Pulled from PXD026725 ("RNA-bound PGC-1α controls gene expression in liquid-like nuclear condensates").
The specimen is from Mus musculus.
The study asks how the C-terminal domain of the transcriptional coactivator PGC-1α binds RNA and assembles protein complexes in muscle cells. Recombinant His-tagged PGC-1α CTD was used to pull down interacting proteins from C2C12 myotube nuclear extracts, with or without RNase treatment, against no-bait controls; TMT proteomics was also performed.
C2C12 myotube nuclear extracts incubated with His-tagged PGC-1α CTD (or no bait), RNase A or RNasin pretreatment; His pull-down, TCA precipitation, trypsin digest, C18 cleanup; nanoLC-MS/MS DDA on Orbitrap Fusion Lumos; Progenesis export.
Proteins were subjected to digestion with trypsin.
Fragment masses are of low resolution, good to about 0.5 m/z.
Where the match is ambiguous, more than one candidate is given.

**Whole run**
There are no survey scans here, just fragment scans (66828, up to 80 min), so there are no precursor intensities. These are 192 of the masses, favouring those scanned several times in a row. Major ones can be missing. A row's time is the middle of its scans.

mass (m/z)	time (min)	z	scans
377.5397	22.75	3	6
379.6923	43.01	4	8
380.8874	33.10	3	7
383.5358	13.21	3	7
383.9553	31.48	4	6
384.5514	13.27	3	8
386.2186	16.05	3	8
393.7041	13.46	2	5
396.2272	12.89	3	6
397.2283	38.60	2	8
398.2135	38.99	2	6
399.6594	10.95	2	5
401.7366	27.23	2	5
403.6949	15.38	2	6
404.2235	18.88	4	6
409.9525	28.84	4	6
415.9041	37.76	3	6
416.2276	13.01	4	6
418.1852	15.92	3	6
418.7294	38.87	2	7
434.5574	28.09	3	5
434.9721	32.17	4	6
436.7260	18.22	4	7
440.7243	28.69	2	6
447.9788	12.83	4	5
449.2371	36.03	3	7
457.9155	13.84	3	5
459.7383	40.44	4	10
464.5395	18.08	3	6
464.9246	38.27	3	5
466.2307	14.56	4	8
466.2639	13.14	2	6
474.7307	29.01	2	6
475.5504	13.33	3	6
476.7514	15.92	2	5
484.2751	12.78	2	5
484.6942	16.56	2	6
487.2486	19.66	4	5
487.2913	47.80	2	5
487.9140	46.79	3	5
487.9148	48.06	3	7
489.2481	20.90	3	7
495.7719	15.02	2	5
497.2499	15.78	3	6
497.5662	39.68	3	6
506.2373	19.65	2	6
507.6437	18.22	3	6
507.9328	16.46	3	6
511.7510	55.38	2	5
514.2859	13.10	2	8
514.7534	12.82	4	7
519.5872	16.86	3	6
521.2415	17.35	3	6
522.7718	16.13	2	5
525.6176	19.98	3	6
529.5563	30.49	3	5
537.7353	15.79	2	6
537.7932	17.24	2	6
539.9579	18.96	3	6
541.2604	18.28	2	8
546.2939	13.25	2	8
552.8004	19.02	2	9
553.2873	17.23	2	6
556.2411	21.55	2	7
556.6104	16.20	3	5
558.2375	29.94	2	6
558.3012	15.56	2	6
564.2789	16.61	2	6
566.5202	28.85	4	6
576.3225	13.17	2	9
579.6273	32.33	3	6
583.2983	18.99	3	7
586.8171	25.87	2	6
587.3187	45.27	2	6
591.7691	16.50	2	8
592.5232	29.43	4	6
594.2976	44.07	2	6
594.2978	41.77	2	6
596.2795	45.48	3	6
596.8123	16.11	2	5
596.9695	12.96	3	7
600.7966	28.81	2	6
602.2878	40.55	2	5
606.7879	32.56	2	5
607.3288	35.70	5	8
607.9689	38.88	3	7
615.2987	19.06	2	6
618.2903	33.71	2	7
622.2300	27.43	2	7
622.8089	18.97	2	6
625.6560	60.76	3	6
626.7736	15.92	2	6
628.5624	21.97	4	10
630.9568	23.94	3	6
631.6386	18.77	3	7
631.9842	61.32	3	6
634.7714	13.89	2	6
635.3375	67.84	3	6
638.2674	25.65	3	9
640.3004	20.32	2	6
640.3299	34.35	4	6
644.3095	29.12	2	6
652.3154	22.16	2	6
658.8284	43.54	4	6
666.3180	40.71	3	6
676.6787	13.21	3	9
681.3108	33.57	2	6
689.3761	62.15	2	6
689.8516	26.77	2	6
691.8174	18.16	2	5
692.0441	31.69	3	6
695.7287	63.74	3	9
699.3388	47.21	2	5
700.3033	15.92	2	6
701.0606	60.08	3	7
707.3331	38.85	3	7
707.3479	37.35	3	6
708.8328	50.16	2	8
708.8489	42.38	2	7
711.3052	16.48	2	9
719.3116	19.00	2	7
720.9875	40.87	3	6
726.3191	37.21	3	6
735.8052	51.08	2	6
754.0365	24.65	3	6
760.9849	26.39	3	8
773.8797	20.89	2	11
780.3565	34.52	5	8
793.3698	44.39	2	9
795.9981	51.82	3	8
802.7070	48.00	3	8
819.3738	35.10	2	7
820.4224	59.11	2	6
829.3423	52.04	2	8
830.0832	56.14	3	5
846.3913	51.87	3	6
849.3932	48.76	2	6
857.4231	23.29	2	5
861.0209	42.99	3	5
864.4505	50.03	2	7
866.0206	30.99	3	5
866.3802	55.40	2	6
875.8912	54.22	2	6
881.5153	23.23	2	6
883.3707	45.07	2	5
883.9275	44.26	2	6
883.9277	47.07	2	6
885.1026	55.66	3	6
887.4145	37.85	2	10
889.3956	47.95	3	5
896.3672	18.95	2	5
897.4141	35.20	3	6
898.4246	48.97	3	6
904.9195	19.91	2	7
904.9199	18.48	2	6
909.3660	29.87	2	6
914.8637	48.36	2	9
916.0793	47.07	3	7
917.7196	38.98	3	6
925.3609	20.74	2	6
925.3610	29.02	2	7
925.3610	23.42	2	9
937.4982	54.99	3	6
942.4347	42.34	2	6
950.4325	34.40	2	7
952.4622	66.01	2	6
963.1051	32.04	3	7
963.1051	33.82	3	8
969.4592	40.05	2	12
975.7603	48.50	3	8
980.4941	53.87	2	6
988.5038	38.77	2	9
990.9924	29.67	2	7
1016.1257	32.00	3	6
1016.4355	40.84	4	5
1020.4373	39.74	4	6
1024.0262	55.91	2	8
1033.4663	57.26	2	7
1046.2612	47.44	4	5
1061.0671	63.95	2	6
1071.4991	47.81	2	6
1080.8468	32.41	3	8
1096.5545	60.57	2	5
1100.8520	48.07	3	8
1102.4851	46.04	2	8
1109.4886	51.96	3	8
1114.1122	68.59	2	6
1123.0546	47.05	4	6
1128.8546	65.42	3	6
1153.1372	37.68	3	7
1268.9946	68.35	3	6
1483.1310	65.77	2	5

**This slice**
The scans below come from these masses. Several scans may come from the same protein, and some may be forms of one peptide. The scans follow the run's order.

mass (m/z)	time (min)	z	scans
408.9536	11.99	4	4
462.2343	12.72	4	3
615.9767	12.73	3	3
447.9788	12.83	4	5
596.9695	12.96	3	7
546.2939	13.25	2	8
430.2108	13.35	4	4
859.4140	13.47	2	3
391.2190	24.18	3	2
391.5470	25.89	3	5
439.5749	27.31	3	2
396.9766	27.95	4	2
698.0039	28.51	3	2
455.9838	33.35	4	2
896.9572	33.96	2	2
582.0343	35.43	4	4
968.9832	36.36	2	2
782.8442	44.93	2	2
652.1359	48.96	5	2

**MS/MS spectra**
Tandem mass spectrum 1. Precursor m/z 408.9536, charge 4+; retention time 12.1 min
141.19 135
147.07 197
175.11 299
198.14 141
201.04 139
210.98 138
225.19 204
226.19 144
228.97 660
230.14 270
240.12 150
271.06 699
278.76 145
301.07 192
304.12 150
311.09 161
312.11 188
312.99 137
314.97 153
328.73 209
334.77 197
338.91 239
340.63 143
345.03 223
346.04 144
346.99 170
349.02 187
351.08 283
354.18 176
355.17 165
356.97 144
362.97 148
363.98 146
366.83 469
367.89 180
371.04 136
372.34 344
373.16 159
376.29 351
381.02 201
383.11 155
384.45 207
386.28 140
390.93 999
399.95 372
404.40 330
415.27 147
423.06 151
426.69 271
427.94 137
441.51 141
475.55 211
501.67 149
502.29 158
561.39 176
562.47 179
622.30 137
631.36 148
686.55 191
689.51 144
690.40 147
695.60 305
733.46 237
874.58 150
Rank 1: ASSHSSQSQGGGSVTKK, probability 95%
Source protein: Prelamin-A/C (Lmna, P48678)
Labelled peaks:
141.19	b2-18
147.07	y1
376.29	y3
383.11	b4
404.40	parent-18^4+
562.47	y5
733.46	y8

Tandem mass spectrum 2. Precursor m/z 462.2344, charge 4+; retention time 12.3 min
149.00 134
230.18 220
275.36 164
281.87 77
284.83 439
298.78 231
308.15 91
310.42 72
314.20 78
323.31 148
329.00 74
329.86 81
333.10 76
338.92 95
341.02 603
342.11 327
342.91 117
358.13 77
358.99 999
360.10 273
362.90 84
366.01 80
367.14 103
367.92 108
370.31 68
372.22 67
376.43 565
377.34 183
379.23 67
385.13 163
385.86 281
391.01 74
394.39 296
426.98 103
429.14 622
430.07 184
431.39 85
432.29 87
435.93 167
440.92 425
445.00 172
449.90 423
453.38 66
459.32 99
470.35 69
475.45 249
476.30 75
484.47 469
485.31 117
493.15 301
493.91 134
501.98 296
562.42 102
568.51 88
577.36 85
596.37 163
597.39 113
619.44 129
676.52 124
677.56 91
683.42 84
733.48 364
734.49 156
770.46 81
Against scan 1, this peptide measures about 213.12 Da heavier. The peaks in common include scan 1's y3, y5 and y8. Shifted by that mass: that scan's b4 to 596.37 (b6 here).
Rank 1: GRASSHSSQSQGGGSVTKK, probability 99%
Source protein: Prelamin-A/C (Lmna, P48678)
Labelled peaks:
230.18	b5^2+
275.36	y2
298.78	b6^2+
310.42	y6^2+
338.92	y7^2+
372.22	b4
376.43	y3
377.34	y3 isotope
385.86	b8^2+
429.14	b14^3+
431.39	y9^2+
440.92	b9-18^2+
449.90	b9^2+
459.32	b5
475.45	y4
476.30	y4 isotope
484.47	b10-18^2+
493.15	b10^2+
562.42	y5
596.37	b6
619.44	y6
676.52	y7
683.42	b7
733.48	y8
734.49	y8 isotope
770.46	b8

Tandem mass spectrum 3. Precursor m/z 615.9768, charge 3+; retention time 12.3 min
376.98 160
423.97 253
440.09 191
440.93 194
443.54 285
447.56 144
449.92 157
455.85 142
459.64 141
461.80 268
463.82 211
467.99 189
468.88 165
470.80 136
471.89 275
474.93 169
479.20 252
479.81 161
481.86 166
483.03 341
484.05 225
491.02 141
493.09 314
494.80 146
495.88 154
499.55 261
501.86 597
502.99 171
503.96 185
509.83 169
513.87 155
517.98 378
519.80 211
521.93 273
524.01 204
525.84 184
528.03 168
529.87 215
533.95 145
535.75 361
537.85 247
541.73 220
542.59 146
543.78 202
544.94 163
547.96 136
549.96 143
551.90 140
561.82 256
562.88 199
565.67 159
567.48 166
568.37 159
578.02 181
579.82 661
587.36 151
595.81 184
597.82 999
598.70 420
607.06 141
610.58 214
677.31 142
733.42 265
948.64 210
Same neutral mass as scan 2, in a different charge state and at about the same time. Shared peaks include scan 2's b9^2+, b10^2+ and y8.
Rank 1: GRASSHSSQSQGGGSVTKK, probability 90%
Source protein: Prelamin-A/C (Lmna, P48678)
Labelled peaks:
449.92	b9^2+
474.93	y10^2+
493.09	b10^2+
733.42	y8
948.64	y10

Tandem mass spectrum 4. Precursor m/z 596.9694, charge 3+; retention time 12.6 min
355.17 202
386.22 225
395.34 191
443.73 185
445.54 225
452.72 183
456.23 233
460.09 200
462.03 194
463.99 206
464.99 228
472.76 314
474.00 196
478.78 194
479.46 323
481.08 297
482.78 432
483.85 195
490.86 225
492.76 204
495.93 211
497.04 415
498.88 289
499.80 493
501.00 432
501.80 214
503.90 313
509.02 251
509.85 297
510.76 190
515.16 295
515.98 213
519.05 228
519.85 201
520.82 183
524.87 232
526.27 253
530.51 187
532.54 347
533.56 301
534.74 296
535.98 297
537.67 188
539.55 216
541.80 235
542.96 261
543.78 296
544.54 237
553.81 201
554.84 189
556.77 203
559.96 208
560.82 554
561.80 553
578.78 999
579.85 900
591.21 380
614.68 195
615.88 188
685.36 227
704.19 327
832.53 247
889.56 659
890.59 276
Rank 1: ASSHSSQSQGGGSVTKKR, probability 99%
Source protein: Prelamin-A/C (Lmna, P48678)
Labelled peaks:
445.54	y9^2+
479.46	b10^2+
532.54	y4
591.21	parent-18^3+
685.36	b7
704.19	y14^2+
832.53	y8
889.56	y9
890.59	y9 isotope

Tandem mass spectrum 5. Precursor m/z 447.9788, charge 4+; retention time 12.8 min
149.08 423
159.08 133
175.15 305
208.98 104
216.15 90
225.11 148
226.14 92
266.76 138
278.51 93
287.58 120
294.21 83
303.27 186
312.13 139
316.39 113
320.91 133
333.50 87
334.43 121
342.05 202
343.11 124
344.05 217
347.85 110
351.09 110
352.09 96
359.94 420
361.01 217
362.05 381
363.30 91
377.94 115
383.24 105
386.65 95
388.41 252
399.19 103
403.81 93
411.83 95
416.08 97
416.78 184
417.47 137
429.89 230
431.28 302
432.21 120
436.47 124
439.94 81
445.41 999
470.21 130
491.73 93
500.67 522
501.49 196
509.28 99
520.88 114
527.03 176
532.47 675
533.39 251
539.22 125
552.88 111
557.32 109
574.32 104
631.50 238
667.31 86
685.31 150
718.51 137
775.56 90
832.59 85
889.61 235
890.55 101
Same neutral mass as scan 4, in a different charge state and at about the same time. Shared peaks include that scan's b7, y4, y8, y9 and y9^2+.
Rank 1: ASSHSSQSQGGGSVTKKR, probability 99%
Source protein: Prelamin-A/C (Lmna, P48678)
Labelled peaks:
159.08	b2
175.15	y1
266.76	y4^2+
303.27	y2
316.39	y5^2+
359.94	y6^2+
383.24	b4
388.41	y7^2+
431.28	y3
432.21	y3 isotope
445.41	y9^2+
470.21	b5
532.47	y4
533.39	y4 isotope
539.22	b6-18 or b17^3+
552.88	y11^2+
557.32	b6
631.50	y5
667.31	b7-18
685.31	b7
718.51	y6
775.56	y7
832.59	y8
889.61	y9
890.55	y9 isotope

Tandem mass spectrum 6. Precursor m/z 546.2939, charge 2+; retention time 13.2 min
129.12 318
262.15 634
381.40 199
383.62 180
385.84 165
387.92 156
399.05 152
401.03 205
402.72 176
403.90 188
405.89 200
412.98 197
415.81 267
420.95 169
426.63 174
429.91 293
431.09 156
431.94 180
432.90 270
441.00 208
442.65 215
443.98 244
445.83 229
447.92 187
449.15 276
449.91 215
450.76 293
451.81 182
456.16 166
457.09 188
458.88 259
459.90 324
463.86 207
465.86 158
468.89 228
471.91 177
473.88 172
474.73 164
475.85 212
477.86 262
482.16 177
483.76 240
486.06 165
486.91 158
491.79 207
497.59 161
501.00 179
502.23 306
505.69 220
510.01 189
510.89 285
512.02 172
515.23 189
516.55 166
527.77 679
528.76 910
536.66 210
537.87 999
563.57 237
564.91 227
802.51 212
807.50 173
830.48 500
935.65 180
Rank 1: RKLESSESR, probability 95%
Source protein: Prelamin-A/C (Lmna, P48678)
Labelled peaks:
129.12	a1
262.15	y2
381.40	b3-17
807.50	y7
830.48	b7
935.65	y8

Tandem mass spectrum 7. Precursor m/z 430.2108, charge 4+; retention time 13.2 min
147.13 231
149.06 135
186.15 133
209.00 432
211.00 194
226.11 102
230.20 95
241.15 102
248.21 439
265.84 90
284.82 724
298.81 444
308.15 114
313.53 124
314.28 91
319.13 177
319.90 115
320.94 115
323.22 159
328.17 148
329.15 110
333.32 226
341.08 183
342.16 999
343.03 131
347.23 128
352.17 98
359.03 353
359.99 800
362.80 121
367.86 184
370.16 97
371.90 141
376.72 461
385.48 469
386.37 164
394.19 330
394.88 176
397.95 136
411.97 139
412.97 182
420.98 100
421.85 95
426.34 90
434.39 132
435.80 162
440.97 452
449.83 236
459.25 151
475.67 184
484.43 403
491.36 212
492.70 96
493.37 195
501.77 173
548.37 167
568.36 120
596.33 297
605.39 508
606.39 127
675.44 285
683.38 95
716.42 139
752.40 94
Compared with scan 2, this peptide measures about 128.09 Da lighter. The peaks in common include scan 2's b5, b6, b6^2+, b7 and b10^2+. Moved by the same mass: scan 2's y2 to 147.13 (y1 here), y3 to 248.21 (y2 here), y4 to 347.23 (y3 here), y5 to 434.39 (y4 here), y6 to 491.36 (y5 here).
Rank 1: GRASSHSSQSQGGGSVTK, probability 99%
Source protein: Prelamin-A/C (Lmna, P48678)
Labelled peaks:
147.13	y1
186.15	a2
230.20	y2-18 or b5^2+
248.21	y2
298.81	b6^2+
342.16	b7^2+
347.23	y3
434.39	y4
440.97	b9-18^2+
449.83	b9^2+ or y14^3+
459.25	b5
484.43	b10-18^2+
491.36	y5
493.37	b10^2+
548.37	y6
568.36	a6
596.33	b6
605.39	y7
606.39	y7 isotope
683.38	b7
716.42	y8-17
752.40	b8-18

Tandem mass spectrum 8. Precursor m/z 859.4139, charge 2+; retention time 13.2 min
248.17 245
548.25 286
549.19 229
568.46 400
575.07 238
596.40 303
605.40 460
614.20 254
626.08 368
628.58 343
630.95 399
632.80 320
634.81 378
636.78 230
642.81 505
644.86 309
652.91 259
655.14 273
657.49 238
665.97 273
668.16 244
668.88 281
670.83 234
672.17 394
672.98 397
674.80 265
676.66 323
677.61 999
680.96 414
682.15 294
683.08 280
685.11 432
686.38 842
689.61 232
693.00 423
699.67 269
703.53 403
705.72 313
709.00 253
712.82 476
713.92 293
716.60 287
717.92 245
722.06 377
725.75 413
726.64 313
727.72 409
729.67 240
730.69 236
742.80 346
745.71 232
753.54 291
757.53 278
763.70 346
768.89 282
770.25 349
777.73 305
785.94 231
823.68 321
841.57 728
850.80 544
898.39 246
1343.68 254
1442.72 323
Same neutral mass as scan 7, in a different charge state and at about the same time. Recurring here: scan 7's b6, y2, y6 and y7.
Rank 1: GRASSHSSQSQGGGSVTK, probability 99%
Source protein: Prelamin-A/C (Lmna, P48678)
Labelled peaks:
248.17	y2
548.25	y6
596.40	b6
605.40	y7
642.81	b14^2+
686.38	b15^2+
770.25	b8
850.80	parent-18^2+
898.39	b9
1343.68	a15

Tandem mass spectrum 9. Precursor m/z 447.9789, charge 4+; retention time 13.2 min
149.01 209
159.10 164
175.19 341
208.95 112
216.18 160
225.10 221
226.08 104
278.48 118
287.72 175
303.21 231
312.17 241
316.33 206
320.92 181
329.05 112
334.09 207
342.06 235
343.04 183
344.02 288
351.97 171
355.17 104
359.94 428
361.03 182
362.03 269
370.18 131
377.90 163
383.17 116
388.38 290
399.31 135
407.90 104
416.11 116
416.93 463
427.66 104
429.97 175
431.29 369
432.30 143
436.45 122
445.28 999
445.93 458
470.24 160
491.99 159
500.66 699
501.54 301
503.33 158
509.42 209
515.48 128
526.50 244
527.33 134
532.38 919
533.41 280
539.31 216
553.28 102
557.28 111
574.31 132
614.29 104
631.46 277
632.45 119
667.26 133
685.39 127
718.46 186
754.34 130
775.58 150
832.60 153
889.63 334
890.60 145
The same neutral mass as scan 4, at another charge. The peaks in common include scan 4's b7, y4, y8, y9 and y9^2+.
Rank 1: ASSHSSQSQGGGSVTKKR, probability 99%
Source protein: Prelamin-A/C (Lmna, P48678)
Labelled peaks:
159.10	b2
175.19	y1
303.21	y2
355.17	a4
359.94	y6^2+
383.17	b4
388.38	y7^2+
416.93	y8^2+
431.29	y3
432.30	y3 isotope
445.28	y9^2+
470.24	b5
509.42	y10^2+
532.38	y4
533.41	y4 isotope
557.28	b6
631.46	y5
632.45	y5 isotope
667.26	b7-18
685.39	b7
718.46	y6
754.34	b8-18
775.58	y7
832.60	y8
889.63	y9
890.60	y9 isotope

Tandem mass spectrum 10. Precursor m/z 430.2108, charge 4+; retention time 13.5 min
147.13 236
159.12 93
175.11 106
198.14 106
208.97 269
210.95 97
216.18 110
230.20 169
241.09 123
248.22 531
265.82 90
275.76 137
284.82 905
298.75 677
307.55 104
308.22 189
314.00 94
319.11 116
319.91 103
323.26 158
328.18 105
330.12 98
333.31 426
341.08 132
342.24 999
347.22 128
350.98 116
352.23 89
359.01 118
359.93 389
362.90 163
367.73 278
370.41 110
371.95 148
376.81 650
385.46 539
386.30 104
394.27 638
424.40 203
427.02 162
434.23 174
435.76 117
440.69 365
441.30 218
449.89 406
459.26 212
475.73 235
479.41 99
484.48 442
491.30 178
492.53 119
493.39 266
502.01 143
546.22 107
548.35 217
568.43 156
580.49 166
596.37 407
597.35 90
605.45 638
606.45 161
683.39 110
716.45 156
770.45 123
Same precursor as scan 7 and at about the same time. Shared peaks include scan 7's b10^2+, y1, y2, y3, y4, y5, y6 and y7.
Rank 1: GRASSHSSQSQGGGSVTK, probability 99%
Source protein: Prelamin-A/C (Lmna, P48678)
Labelled peaks:
147.13	y1
230.20	y2-18 or b5^2+
248.22	y2
298.75	b6^2+
342.24	b7^2+
347.22	y3
434.23	y4
440.69	b9-18^2+
449.89	b9^2+ or y14^3+
459.26	b5
491.30	y5
493.39	b10^2+
548.35	y6
596.37	b6
597.35	b6 isotope
605.45	y7
606.45	y7 isotope
683.39	b7
770.45	b8

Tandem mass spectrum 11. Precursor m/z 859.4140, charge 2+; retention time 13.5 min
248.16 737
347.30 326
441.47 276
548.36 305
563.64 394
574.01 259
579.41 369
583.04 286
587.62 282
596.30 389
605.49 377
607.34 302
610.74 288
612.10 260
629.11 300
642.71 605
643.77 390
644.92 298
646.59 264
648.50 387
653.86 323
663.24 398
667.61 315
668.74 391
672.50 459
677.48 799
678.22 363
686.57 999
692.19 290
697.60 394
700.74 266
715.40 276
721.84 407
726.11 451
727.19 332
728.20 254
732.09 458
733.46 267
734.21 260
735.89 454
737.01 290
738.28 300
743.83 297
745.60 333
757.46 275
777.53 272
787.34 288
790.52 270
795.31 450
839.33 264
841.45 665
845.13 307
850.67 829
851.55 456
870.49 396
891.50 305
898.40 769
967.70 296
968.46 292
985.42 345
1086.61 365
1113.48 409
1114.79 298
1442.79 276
Same precursor as scan 8 and at about the same time. Shared peaks include that scan's b6, b9, y2 and y6.
Rank 1: GRASSHSSQSQGGGSVTK, probability 90%
Source protein: Prelamin-A/C (Lmna, P48678)
Labelled peaks:
248.16	y2
347.30	y3
548.36	y6
596.30	b6
715.40	y8-18
733.46	y8
735.89	b16^2+
743.83	y16-18^2+
850.67	parent-18^2+
898.40	b9
985.42	b10
1113.48	b11

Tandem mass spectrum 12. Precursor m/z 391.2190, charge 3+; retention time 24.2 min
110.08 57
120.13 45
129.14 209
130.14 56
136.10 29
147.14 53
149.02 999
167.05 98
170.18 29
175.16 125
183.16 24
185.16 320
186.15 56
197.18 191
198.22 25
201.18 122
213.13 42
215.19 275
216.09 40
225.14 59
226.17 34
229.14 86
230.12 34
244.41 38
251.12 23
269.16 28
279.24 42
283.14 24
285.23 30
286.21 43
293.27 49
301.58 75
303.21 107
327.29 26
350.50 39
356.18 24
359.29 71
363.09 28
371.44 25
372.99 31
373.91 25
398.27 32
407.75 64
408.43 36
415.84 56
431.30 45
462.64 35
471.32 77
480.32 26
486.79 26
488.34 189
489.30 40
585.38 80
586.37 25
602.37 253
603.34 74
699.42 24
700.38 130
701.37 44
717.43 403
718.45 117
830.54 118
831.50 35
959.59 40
Rank 1: LVEIDNGKQR, probability 99%
Source protein: Prelamin-A/C (Lmna, P48678)
Labelled peaks:
175.16	y1
185.16	a2
213.13	b2
285.23	y2-18
303.21	y2
359.29	y6^2+
415.84	y7^2+
431.30	y3
480.32	y8^2+
488.34	y4
489.30	y4 isotope
585.38	y5-17
586.37	y5-17 isotope
602.37	y5
603.34	y5 isotope
699.42	y6-18
700.38	y6-17
701.37	y6-17 isotope
717.43	y6
718.45	y6 isotope
830.54	y7
831.50	y7 isotope
959.59	y8

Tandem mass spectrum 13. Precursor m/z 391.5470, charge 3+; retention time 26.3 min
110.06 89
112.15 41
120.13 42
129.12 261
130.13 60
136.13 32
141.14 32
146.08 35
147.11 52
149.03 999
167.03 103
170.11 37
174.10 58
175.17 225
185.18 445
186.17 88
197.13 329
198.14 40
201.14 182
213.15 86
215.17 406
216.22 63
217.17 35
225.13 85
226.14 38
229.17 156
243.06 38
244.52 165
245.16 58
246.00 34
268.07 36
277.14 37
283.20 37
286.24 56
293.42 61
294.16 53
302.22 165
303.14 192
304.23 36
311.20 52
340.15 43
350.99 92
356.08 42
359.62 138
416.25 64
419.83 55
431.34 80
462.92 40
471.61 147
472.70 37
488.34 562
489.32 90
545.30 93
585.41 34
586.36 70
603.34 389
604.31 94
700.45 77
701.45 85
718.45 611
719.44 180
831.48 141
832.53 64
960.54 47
Relative to scan 12, the neutral mass is about 0.98 Da heavier. The peaks in common include that scan's b2, y1, y2, y3, y4, y6^2+ and y7^2+.
Rank 1: LVEIDN[Deamidated]GKQR, probability 99%
Source protein: Prelamin-A/C (Lmna, P48678)
Labelled peaks:
175.17	y1
185.18	a2
213.15	b2
302.22	y5^2+
303.14	y2
359.62	y6^2+
416.25	y7^2+
431.34	y3
488.34	y4
489.32	y4 isotope
586.36	y5-17
603.34	y5
604.31	y5 isotope
718.45	y6
719.44	y6 isotope
831.48	y7
832.53	y7 isotope
960.54	y8

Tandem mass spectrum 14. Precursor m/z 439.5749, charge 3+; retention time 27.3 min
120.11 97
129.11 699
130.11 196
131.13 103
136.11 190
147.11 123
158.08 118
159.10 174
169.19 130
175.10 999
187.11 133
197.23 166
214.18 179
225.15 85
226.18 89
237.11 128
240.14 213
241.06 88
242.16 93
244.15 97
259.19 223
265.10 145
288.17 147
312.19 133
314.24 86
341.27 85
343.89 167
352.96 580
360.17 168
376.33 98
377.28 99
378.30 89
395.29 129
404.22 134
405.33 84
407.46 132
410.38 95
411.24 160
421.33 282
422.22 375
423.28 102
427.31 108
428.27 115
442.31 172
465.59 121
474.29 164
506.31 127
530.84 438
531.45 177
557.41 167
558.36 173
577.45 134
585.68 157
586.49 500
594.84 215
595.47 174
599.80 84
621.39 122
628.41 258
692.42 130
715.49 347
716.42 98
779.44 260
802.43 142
Rank 1: KQLQDEMLRR, probability 98%
Source protein: Prelamin-A/C (Lmna, P48678)
Labelled peaks:
129.11	b2^2+
175.10	y1
240.14	b2-17
352.96	y5^2+
410.38	y6^2+
474.29	y7^2+
530.84	y8^2+
594.84	y9^2+

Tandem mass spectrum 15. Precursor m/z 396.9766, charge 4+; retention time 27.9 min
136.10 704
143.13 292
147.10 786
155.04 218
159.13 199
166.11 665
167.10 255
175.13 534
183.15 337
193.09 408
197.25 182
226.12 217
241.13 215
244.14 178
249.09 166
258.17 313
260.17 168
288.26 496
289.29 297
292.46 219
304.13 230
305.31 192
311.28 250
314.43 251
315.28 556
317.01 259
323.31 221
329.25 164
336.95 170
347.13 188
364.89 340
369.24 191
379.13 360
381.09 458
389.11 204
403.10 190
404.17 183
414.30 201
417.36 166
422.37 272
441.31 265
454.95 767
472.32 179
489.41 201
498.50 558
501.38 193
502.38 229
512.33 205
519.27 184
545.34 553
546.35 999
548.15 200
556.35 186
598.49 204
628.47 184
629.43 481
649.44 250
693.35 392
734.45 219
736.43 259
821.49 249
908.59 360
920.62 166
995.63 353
Rank 1: AAGYKVSPGRPPGSIK, probability 99%
Source protein: UPF0461 protein C5orf24 homolog (Q80X32)
Labelled peaks:
136.10	imm(Y)
143.13	b2
147.10	y1
260.17	y2
329.25	y3-18
347.13	y3
454.95	y9^2+
498.50	y10^2+
501.38	y5
548.15	y11^2+
598.49	y6
649.44	a7
693.35	y13^2+
736.43	y7-18
908.59	y9
995.63	y10

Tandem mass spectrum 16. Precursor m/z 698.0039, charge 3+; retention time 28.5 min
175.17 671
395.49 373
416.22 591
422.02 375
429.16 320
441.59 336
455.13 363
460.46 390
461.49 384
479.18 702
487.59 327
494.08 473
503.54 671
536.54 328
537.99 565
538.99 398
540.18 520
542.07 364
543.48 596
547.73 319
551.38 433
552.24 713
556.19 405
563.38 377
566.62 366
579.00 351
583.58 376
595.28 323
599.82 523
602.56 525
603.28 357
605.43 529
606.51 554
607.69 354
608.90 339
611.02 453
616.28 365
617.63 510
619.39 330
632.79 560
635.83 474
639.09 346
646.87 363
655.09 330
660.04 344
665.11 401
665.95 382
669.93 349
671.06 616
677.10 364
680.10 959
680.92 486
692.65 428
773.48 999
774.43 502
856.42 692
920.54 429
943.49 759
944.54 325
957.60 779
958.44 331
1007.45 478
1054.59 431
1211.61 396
Rank 1: LRNKSNEDQSM[Oxidation]GNWQIR, probability 99%
Source protein: Prelamin-A/C (Lmna, P48678)
Labelled peaks:
175.17	y1
416.22	y3
422.02	b7^2+
479.18	b8^2+
543.48	b9^2+
602.56	y4 or b15^3+
773.48	y6
774.43	y6 isotope
920.54	y7
957.60	b8
958.44	b8 isotope
1007.45	y8

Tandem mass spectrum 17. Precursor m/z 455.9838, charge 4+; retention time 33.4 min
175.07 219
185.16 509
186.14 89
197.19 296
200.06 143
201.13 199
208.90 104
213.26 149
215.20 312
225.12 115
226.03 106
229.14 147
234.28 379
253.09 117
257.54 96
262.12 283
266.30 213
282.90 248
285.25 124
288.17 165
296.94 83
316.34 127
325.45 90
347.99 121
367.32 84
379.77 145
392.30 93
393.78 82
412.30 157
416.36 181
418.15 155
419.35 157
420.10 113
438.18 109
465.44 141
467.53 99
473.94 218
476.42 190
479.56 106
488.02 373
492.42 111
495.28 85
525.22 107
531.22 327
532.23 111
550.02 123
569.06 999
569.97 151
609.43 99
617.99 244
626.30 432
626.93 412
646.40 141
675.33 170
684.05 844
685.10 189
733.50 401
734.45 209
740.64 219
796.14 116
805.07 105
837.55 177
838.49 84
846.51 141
Against scan 13, the neutral mass is about 648.29 Da heavier. The peaks in common include that scan's b2 and y1. Shifted by that mass, divided by the ion's charge: that scan's y5^2+ to 626.30 (y10^2+ here), y6^2+ to 684.05 (y11^2+ here), y7^2+ to 740.64 (y12^2+ here).
Rank 1: LVEIDN[Deamidated]GKQREFESR, probability 98%
Source protein: Prelamin-A/C (Lmna, P48678)
Labelled peaks:
175.07	y1
185.16	a2
213.26	b2
262.12	y2
476.42	y7^2+
569.06	y9^2+
626.30	y10^2+
684.05	y11^2+
740.64	y12^2+
805.07	y13^2+

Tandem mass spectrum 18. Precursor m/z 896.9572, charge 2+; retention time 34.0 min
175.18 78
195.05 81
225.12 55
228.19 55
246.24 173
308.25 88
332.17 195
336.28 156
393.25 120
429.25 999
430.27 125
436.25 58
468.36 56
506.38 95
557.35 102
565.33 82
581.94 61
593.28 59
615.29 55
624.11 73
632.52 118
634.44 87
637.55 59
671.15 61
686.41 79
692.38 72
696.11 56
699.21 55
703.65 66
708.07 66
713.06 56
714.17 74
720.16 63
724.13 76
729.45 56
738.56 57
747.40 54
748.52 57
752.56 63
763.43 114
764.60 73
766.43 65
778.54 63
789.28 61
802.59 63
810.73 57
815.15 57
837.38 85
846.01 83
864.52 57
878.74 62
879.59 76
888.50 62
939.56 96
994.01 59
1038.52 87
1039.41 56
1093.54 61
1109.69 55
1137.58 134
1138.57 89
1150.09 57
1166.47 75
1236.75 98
Rank 1: VVHGLQETSGEVKPPSE, probability 99%
Source protein: UPF0461 protein C5orf24 homolog (Q80X32)
Labelled peaks:
308.25	a3
332.17	y3
336.28	b3
393.25	b4
429.25	y4
430.27	y4 isotope
506.38	b5
557.35	y5
634.44	b6
729.45	y14^2+
763.43	b7
764.60	b7 isotope
864.52	b8
1109.69	a11
1137.58	b11
1138.57	b11 isotope
1236.75	b12

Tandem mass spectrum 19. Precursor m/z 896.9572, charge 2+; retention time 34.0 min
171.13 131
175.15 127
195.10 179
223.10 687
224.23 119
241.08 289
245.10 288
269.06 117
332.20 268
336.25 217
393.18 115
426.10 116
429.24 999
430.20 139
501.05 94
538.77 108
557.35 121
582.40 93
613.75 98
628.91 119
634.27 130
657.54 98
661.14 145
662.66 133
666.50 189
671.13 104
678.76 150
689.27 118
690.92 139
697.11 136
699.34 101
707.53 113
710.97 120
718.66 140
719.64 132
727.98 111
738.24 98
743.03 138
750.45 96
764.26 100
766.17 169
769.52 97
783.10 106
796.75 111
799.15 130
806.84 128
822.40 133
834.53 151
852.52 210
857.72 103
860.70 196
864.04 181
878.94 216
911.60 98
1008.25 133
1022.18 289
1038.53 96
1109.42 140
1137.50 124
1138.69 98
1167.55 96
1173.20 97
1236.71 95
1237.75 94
Same precursor as scan 18 and at about the same time. Recurring here: that scan's b3, b4, b6, b11, b12, y3, y4 and y5.
Rank 1: VVHGLQETSGEVKPPSE, probability 99%
Source protein: UPF0461 protein C5orf24 homolog (Q80X32)
Labelled peaks:
171.13	a2
332.20	y3
336.25	b3
393.18	b4
429.24	y4
430.20	y4 isotope
557.35	y5
634.27	b6
1137.50	b11
1138.69	b11 isotope
1236.71	b12

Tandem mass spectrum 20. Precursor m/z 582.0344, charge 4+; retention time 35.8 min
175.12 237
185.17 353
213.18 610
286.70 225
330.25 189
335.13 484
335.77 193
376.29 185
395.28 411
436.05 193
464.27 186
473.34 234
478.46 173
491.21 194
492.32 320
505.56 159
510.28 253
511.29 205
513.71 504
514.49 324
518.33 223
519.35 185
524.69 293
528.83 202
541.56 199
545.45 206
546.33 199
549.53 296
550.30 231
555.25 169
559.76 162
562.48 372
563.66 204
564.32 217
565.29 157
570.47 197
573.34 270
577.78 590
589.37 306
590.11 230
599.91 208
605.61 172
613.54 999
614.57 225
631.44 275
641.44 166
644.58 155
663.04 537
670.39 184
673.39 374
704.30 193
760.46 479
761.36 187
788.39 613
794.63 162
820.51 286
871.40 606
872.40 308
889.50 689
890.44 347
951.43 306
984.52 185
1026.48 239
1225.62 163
Rank 1: QSAERN[Deamidated]SNLVGAAHEELQQSR, probability 45%; else QSAERNSN[Deamidated]LVGAAHEELQQSR, probability 45%
Localization is not certain.
Source protein: Prelamin-A/C (Lmna, P48678)
Labelled peaks, assuming the first:
175.12	y1
286.70	b5^2+
513.71	y8^2+
518.33	y4
549.53	y9^2+
555.25	b5-17
570.47	b11-18^2+
577.78	parent-18^4+
613.54	y11^2+
631.44	y5
641.44	b13-18^2+
663.04	y12^2+
670.39	b6-17
704.30	y19^3+
760.46	y6
761.36	y6 isotope
871.40	b8-17 or y7-18
889.50	y7
890.44	y7 isotope
984.52	b9-17
1026.48	y8
1225.62	y11

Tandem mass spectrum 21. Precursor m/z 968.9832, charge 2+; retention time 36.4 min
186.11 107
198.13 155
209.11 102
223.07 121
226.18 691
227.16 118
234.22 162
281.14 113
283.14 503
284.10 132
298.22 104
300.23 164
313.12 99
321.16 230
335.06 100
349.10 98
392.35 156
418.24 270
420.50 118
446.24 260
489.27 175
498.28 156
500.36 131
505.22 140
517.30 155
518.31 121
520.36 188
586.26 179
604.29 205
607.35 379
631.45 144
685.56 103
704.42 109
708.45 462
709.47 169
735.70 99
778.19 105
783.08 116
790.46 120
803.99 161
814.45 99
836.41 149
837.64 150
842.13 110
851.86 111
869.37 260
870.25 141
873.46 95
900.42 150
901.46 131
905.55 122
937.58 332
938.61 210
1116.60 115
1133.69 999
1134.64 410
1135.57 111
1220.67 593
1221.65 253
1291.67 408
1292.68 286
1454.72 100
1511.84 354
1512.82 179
Rank 1: LSPQGYASPVTQTSQASSK, probability 99%
Source protein: Transcription factor GATA-4 (Gata4, Q08369)
Labelled peaks:
234.22	y2
298.22	b3
321.16	y3
392.35	y4
520.36	y5
607.35	y6
708.45	y7
709.47	y7 isotope
836.41	y8
937.58	y9
938.61	y9 isotope
1116.60	y11-17
1133.69	y11
1134.64	y11 isotope
1220.67	y12
1221.65	y12 isotope
1291.67	y13
1292.68	y13 isotope
1454.72	y14
1511.84	y15
1512.82	y15 isotope

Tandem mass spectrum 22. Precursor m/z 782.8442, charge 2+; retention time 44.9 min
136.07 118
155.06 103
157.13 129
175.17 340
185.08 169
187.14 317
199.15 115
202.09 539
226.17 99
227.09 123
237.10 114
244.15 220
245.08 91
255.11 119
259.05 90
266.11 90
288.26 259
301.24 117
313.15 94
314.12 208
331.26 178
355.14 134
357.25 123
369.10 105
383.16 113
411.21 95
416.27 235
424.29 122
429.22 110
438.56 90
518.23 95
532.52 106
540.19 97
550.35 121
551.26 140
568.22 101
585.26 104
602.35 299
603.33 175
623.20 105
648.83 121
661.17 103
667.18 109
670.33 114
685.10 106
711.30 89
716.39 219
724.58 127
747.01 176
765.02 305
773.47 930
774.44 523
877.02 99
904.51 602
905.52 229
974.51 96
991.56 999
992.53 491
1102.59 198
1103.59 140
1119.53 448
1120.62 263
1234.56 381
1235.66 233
Against scan 16, this peptide measures about 527.32 Da lighter. Recurring here: that scan's y1, y3 and y6.
Rank 1: SNEDQSMGNWQIR, probability 99%
Source protein: Prelamin-A/C (Lmna, P48678)
Labelled peaks:
157.13	y1-18
175.17	y1
185.08	b2-17
202.09	b2
288.26	y2
313.15	b3-18
314.12	b3-17
331.26	b3
416.27	y3
429.22	b4-17
602.35	y4
661.17	b6
716.39	y5
773.47	y6
904.51	y7
905.52	y7 isotope
974.51	y8-17
991.56	y8
992.53	y8 isotope
1102.59	y9-17
1103.59	y9-17 isotope
1119.53	y9
1120.62	y9 isotope
1234.56	y10
1235.66	y10 isotope

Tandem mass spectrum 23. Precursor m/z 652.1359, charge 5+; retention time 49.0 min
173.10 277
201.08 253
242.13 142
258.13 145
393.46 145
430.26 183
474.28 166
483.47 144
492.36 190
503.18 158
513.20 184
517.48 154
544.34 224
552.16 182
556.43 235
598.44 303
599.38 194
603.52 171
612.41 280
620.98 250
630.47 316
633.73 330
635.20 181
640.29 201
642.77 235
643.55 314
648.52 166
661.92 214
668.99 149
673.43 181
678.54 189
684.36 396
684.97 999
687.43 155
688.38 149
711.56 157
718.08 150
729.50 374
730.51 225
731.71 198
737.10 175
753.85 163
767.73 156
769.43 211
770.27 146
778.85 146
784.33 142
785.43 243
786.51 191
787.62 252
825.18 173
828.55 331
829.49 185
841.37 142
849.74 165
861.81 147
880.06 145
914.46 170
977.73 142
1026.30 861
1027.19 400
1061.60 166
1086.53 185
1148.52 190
Rank 1: LSTGKEAVC[Carbamidomethyl]FIPGEGHTLQEHHVVLVEGGR, probability 90%
Source protein: Small ribosomal subunit protein uS12m (Mrps12, O35680)
Labelled peaks:
173.10	a2
201.08	b2
483.47	y9^2+
517.48	y5
552.16	y10^2+
598.44	b6-18
612.41	y6-18
630.47	y6
684.36	y19^3+
687.43	b7
711.56	y7-18
729.50	y7
730.51	y7 isotope
769.43	b8-17
787.62	y14^2+
828.55	y8
829.49	y8 isotope
914.46	b25^3+
977.73	y18^2+
1026.30	y19^2+

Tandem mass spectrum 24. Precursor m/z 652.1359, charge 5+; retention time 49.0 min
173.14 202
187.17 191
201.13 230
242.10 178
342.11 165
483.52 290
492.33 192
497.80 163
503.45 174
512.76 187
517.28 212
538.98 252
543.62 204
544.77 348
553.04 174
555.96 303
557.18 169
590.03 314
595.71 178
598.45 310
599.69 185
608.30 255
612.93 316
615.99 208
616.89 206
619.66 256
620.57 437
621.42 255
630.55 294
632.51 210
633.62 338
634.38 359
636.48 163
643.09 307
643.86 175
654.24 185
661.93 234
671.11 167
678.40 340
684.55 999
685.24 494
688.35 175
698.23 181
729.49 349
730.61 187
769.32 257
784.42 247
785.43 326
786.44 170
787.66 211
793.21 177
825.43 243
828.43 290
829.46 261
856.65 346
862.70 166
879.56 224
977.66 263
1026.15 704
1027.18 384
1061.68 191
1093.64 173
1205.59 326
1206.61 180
The same precursor as scan 23 and at about the same time. Shared peaks include scan 23's y6, y7, y8, y9^2+, y14^2+, y18^2+, y19^2+ and y19^3+.
Rank 1: LSTGKEAVC[Carbamidomethyl]FIPGEGHTLQEHHVVLVEGGR, probability 99%
Source protein: Small ribosomal subunit protein uS12m (Mrps12, O35680)
Labelled peaks:
173.14	a2
201.13	b2
483.52	y9^2+
517.28	y5
598.45	b6-18
630.55	y6
633.62	b18^3+
684.55	y19^3+
729.49	y7
730.61	y7 isotope
787.66	y14^2+
828.43	y8
977.66	y18^2+
1026.15	y19^2+
1093.64	b10

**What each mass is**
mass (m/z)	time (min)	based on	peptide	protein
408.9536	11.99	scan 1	ASSHSSQSQGGGSVTKK	Lmna
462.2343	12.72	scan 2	GRASSHSSQSQGGGSVTKK	Lmna
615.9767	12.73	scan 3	GRASSHSSQSQGGGSVTKK	Lmna
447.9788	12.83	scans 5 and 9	ASSHSSQSQGGGSVTKKR	Lmna
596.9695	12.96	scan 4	ASSHSSQSQGGGSVTKKR	Lmna
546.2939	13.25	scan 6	RKLESSESR	Lmna
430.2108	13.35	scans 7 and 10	GRASSHSSQSQGGGSVTK	Lmna
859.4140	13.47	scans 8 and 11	GRASSHSSQSQGGGSVTK	Lmna
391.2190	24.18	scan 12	LVEIDNGKQR	Lmna
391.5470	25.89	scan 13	LVEIDN[Deamidated]GKQR	Lmna
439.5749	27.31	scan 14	KQLQDEMLRR	Lmna
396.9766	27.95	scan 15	AAGYKVSPGRPPGSIK	UPF0461 protein C5orf24 homolog (Q80X32)
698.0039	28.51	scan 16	LRNKSNEDQSM[Oxidation]GNWQIR	Lmna
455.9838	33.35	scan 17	LVEIDN[Deamidated]GKQREFESR	Lmna
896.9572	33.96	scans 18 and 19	VVHGLQETSGEVKPPSE	UPF0461 protein C5orf24 homolog (Q80X32)
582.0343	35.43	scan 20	QSAERN[Deamidated]SNLVGAAHEELQQSR (site uncertain)	Lmna
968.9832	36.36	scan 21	LSPQGYASPVTQTSQASSK	Gata4
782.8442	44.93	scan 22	SNEDQSMGNWQIR	Lmna
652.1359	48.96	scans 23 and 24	LSTGKEAVC[Carbamidomethyl]FIPGEGHTLQEHHVVLVEGGR	Mrps12

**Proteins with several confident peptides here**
- Scans 1, 2, 3, 4, 5, 6, 7, 8, 9, 10, 11, 12, 13, 14, 16, 17, 20 and 22: 11 peptides of Prelamin-A/C (Lmna, P48678). These scans cover residues 181-190, 226-240, 276-296, 400-427 and 454-470 of its 665 residues.
- Scans 15, 18 and 19: 2 peptides of UPF0461 protein C5orf24 homolog (Q80X32). These scans cover residues 131-146 and 172-188 of its 188 residues.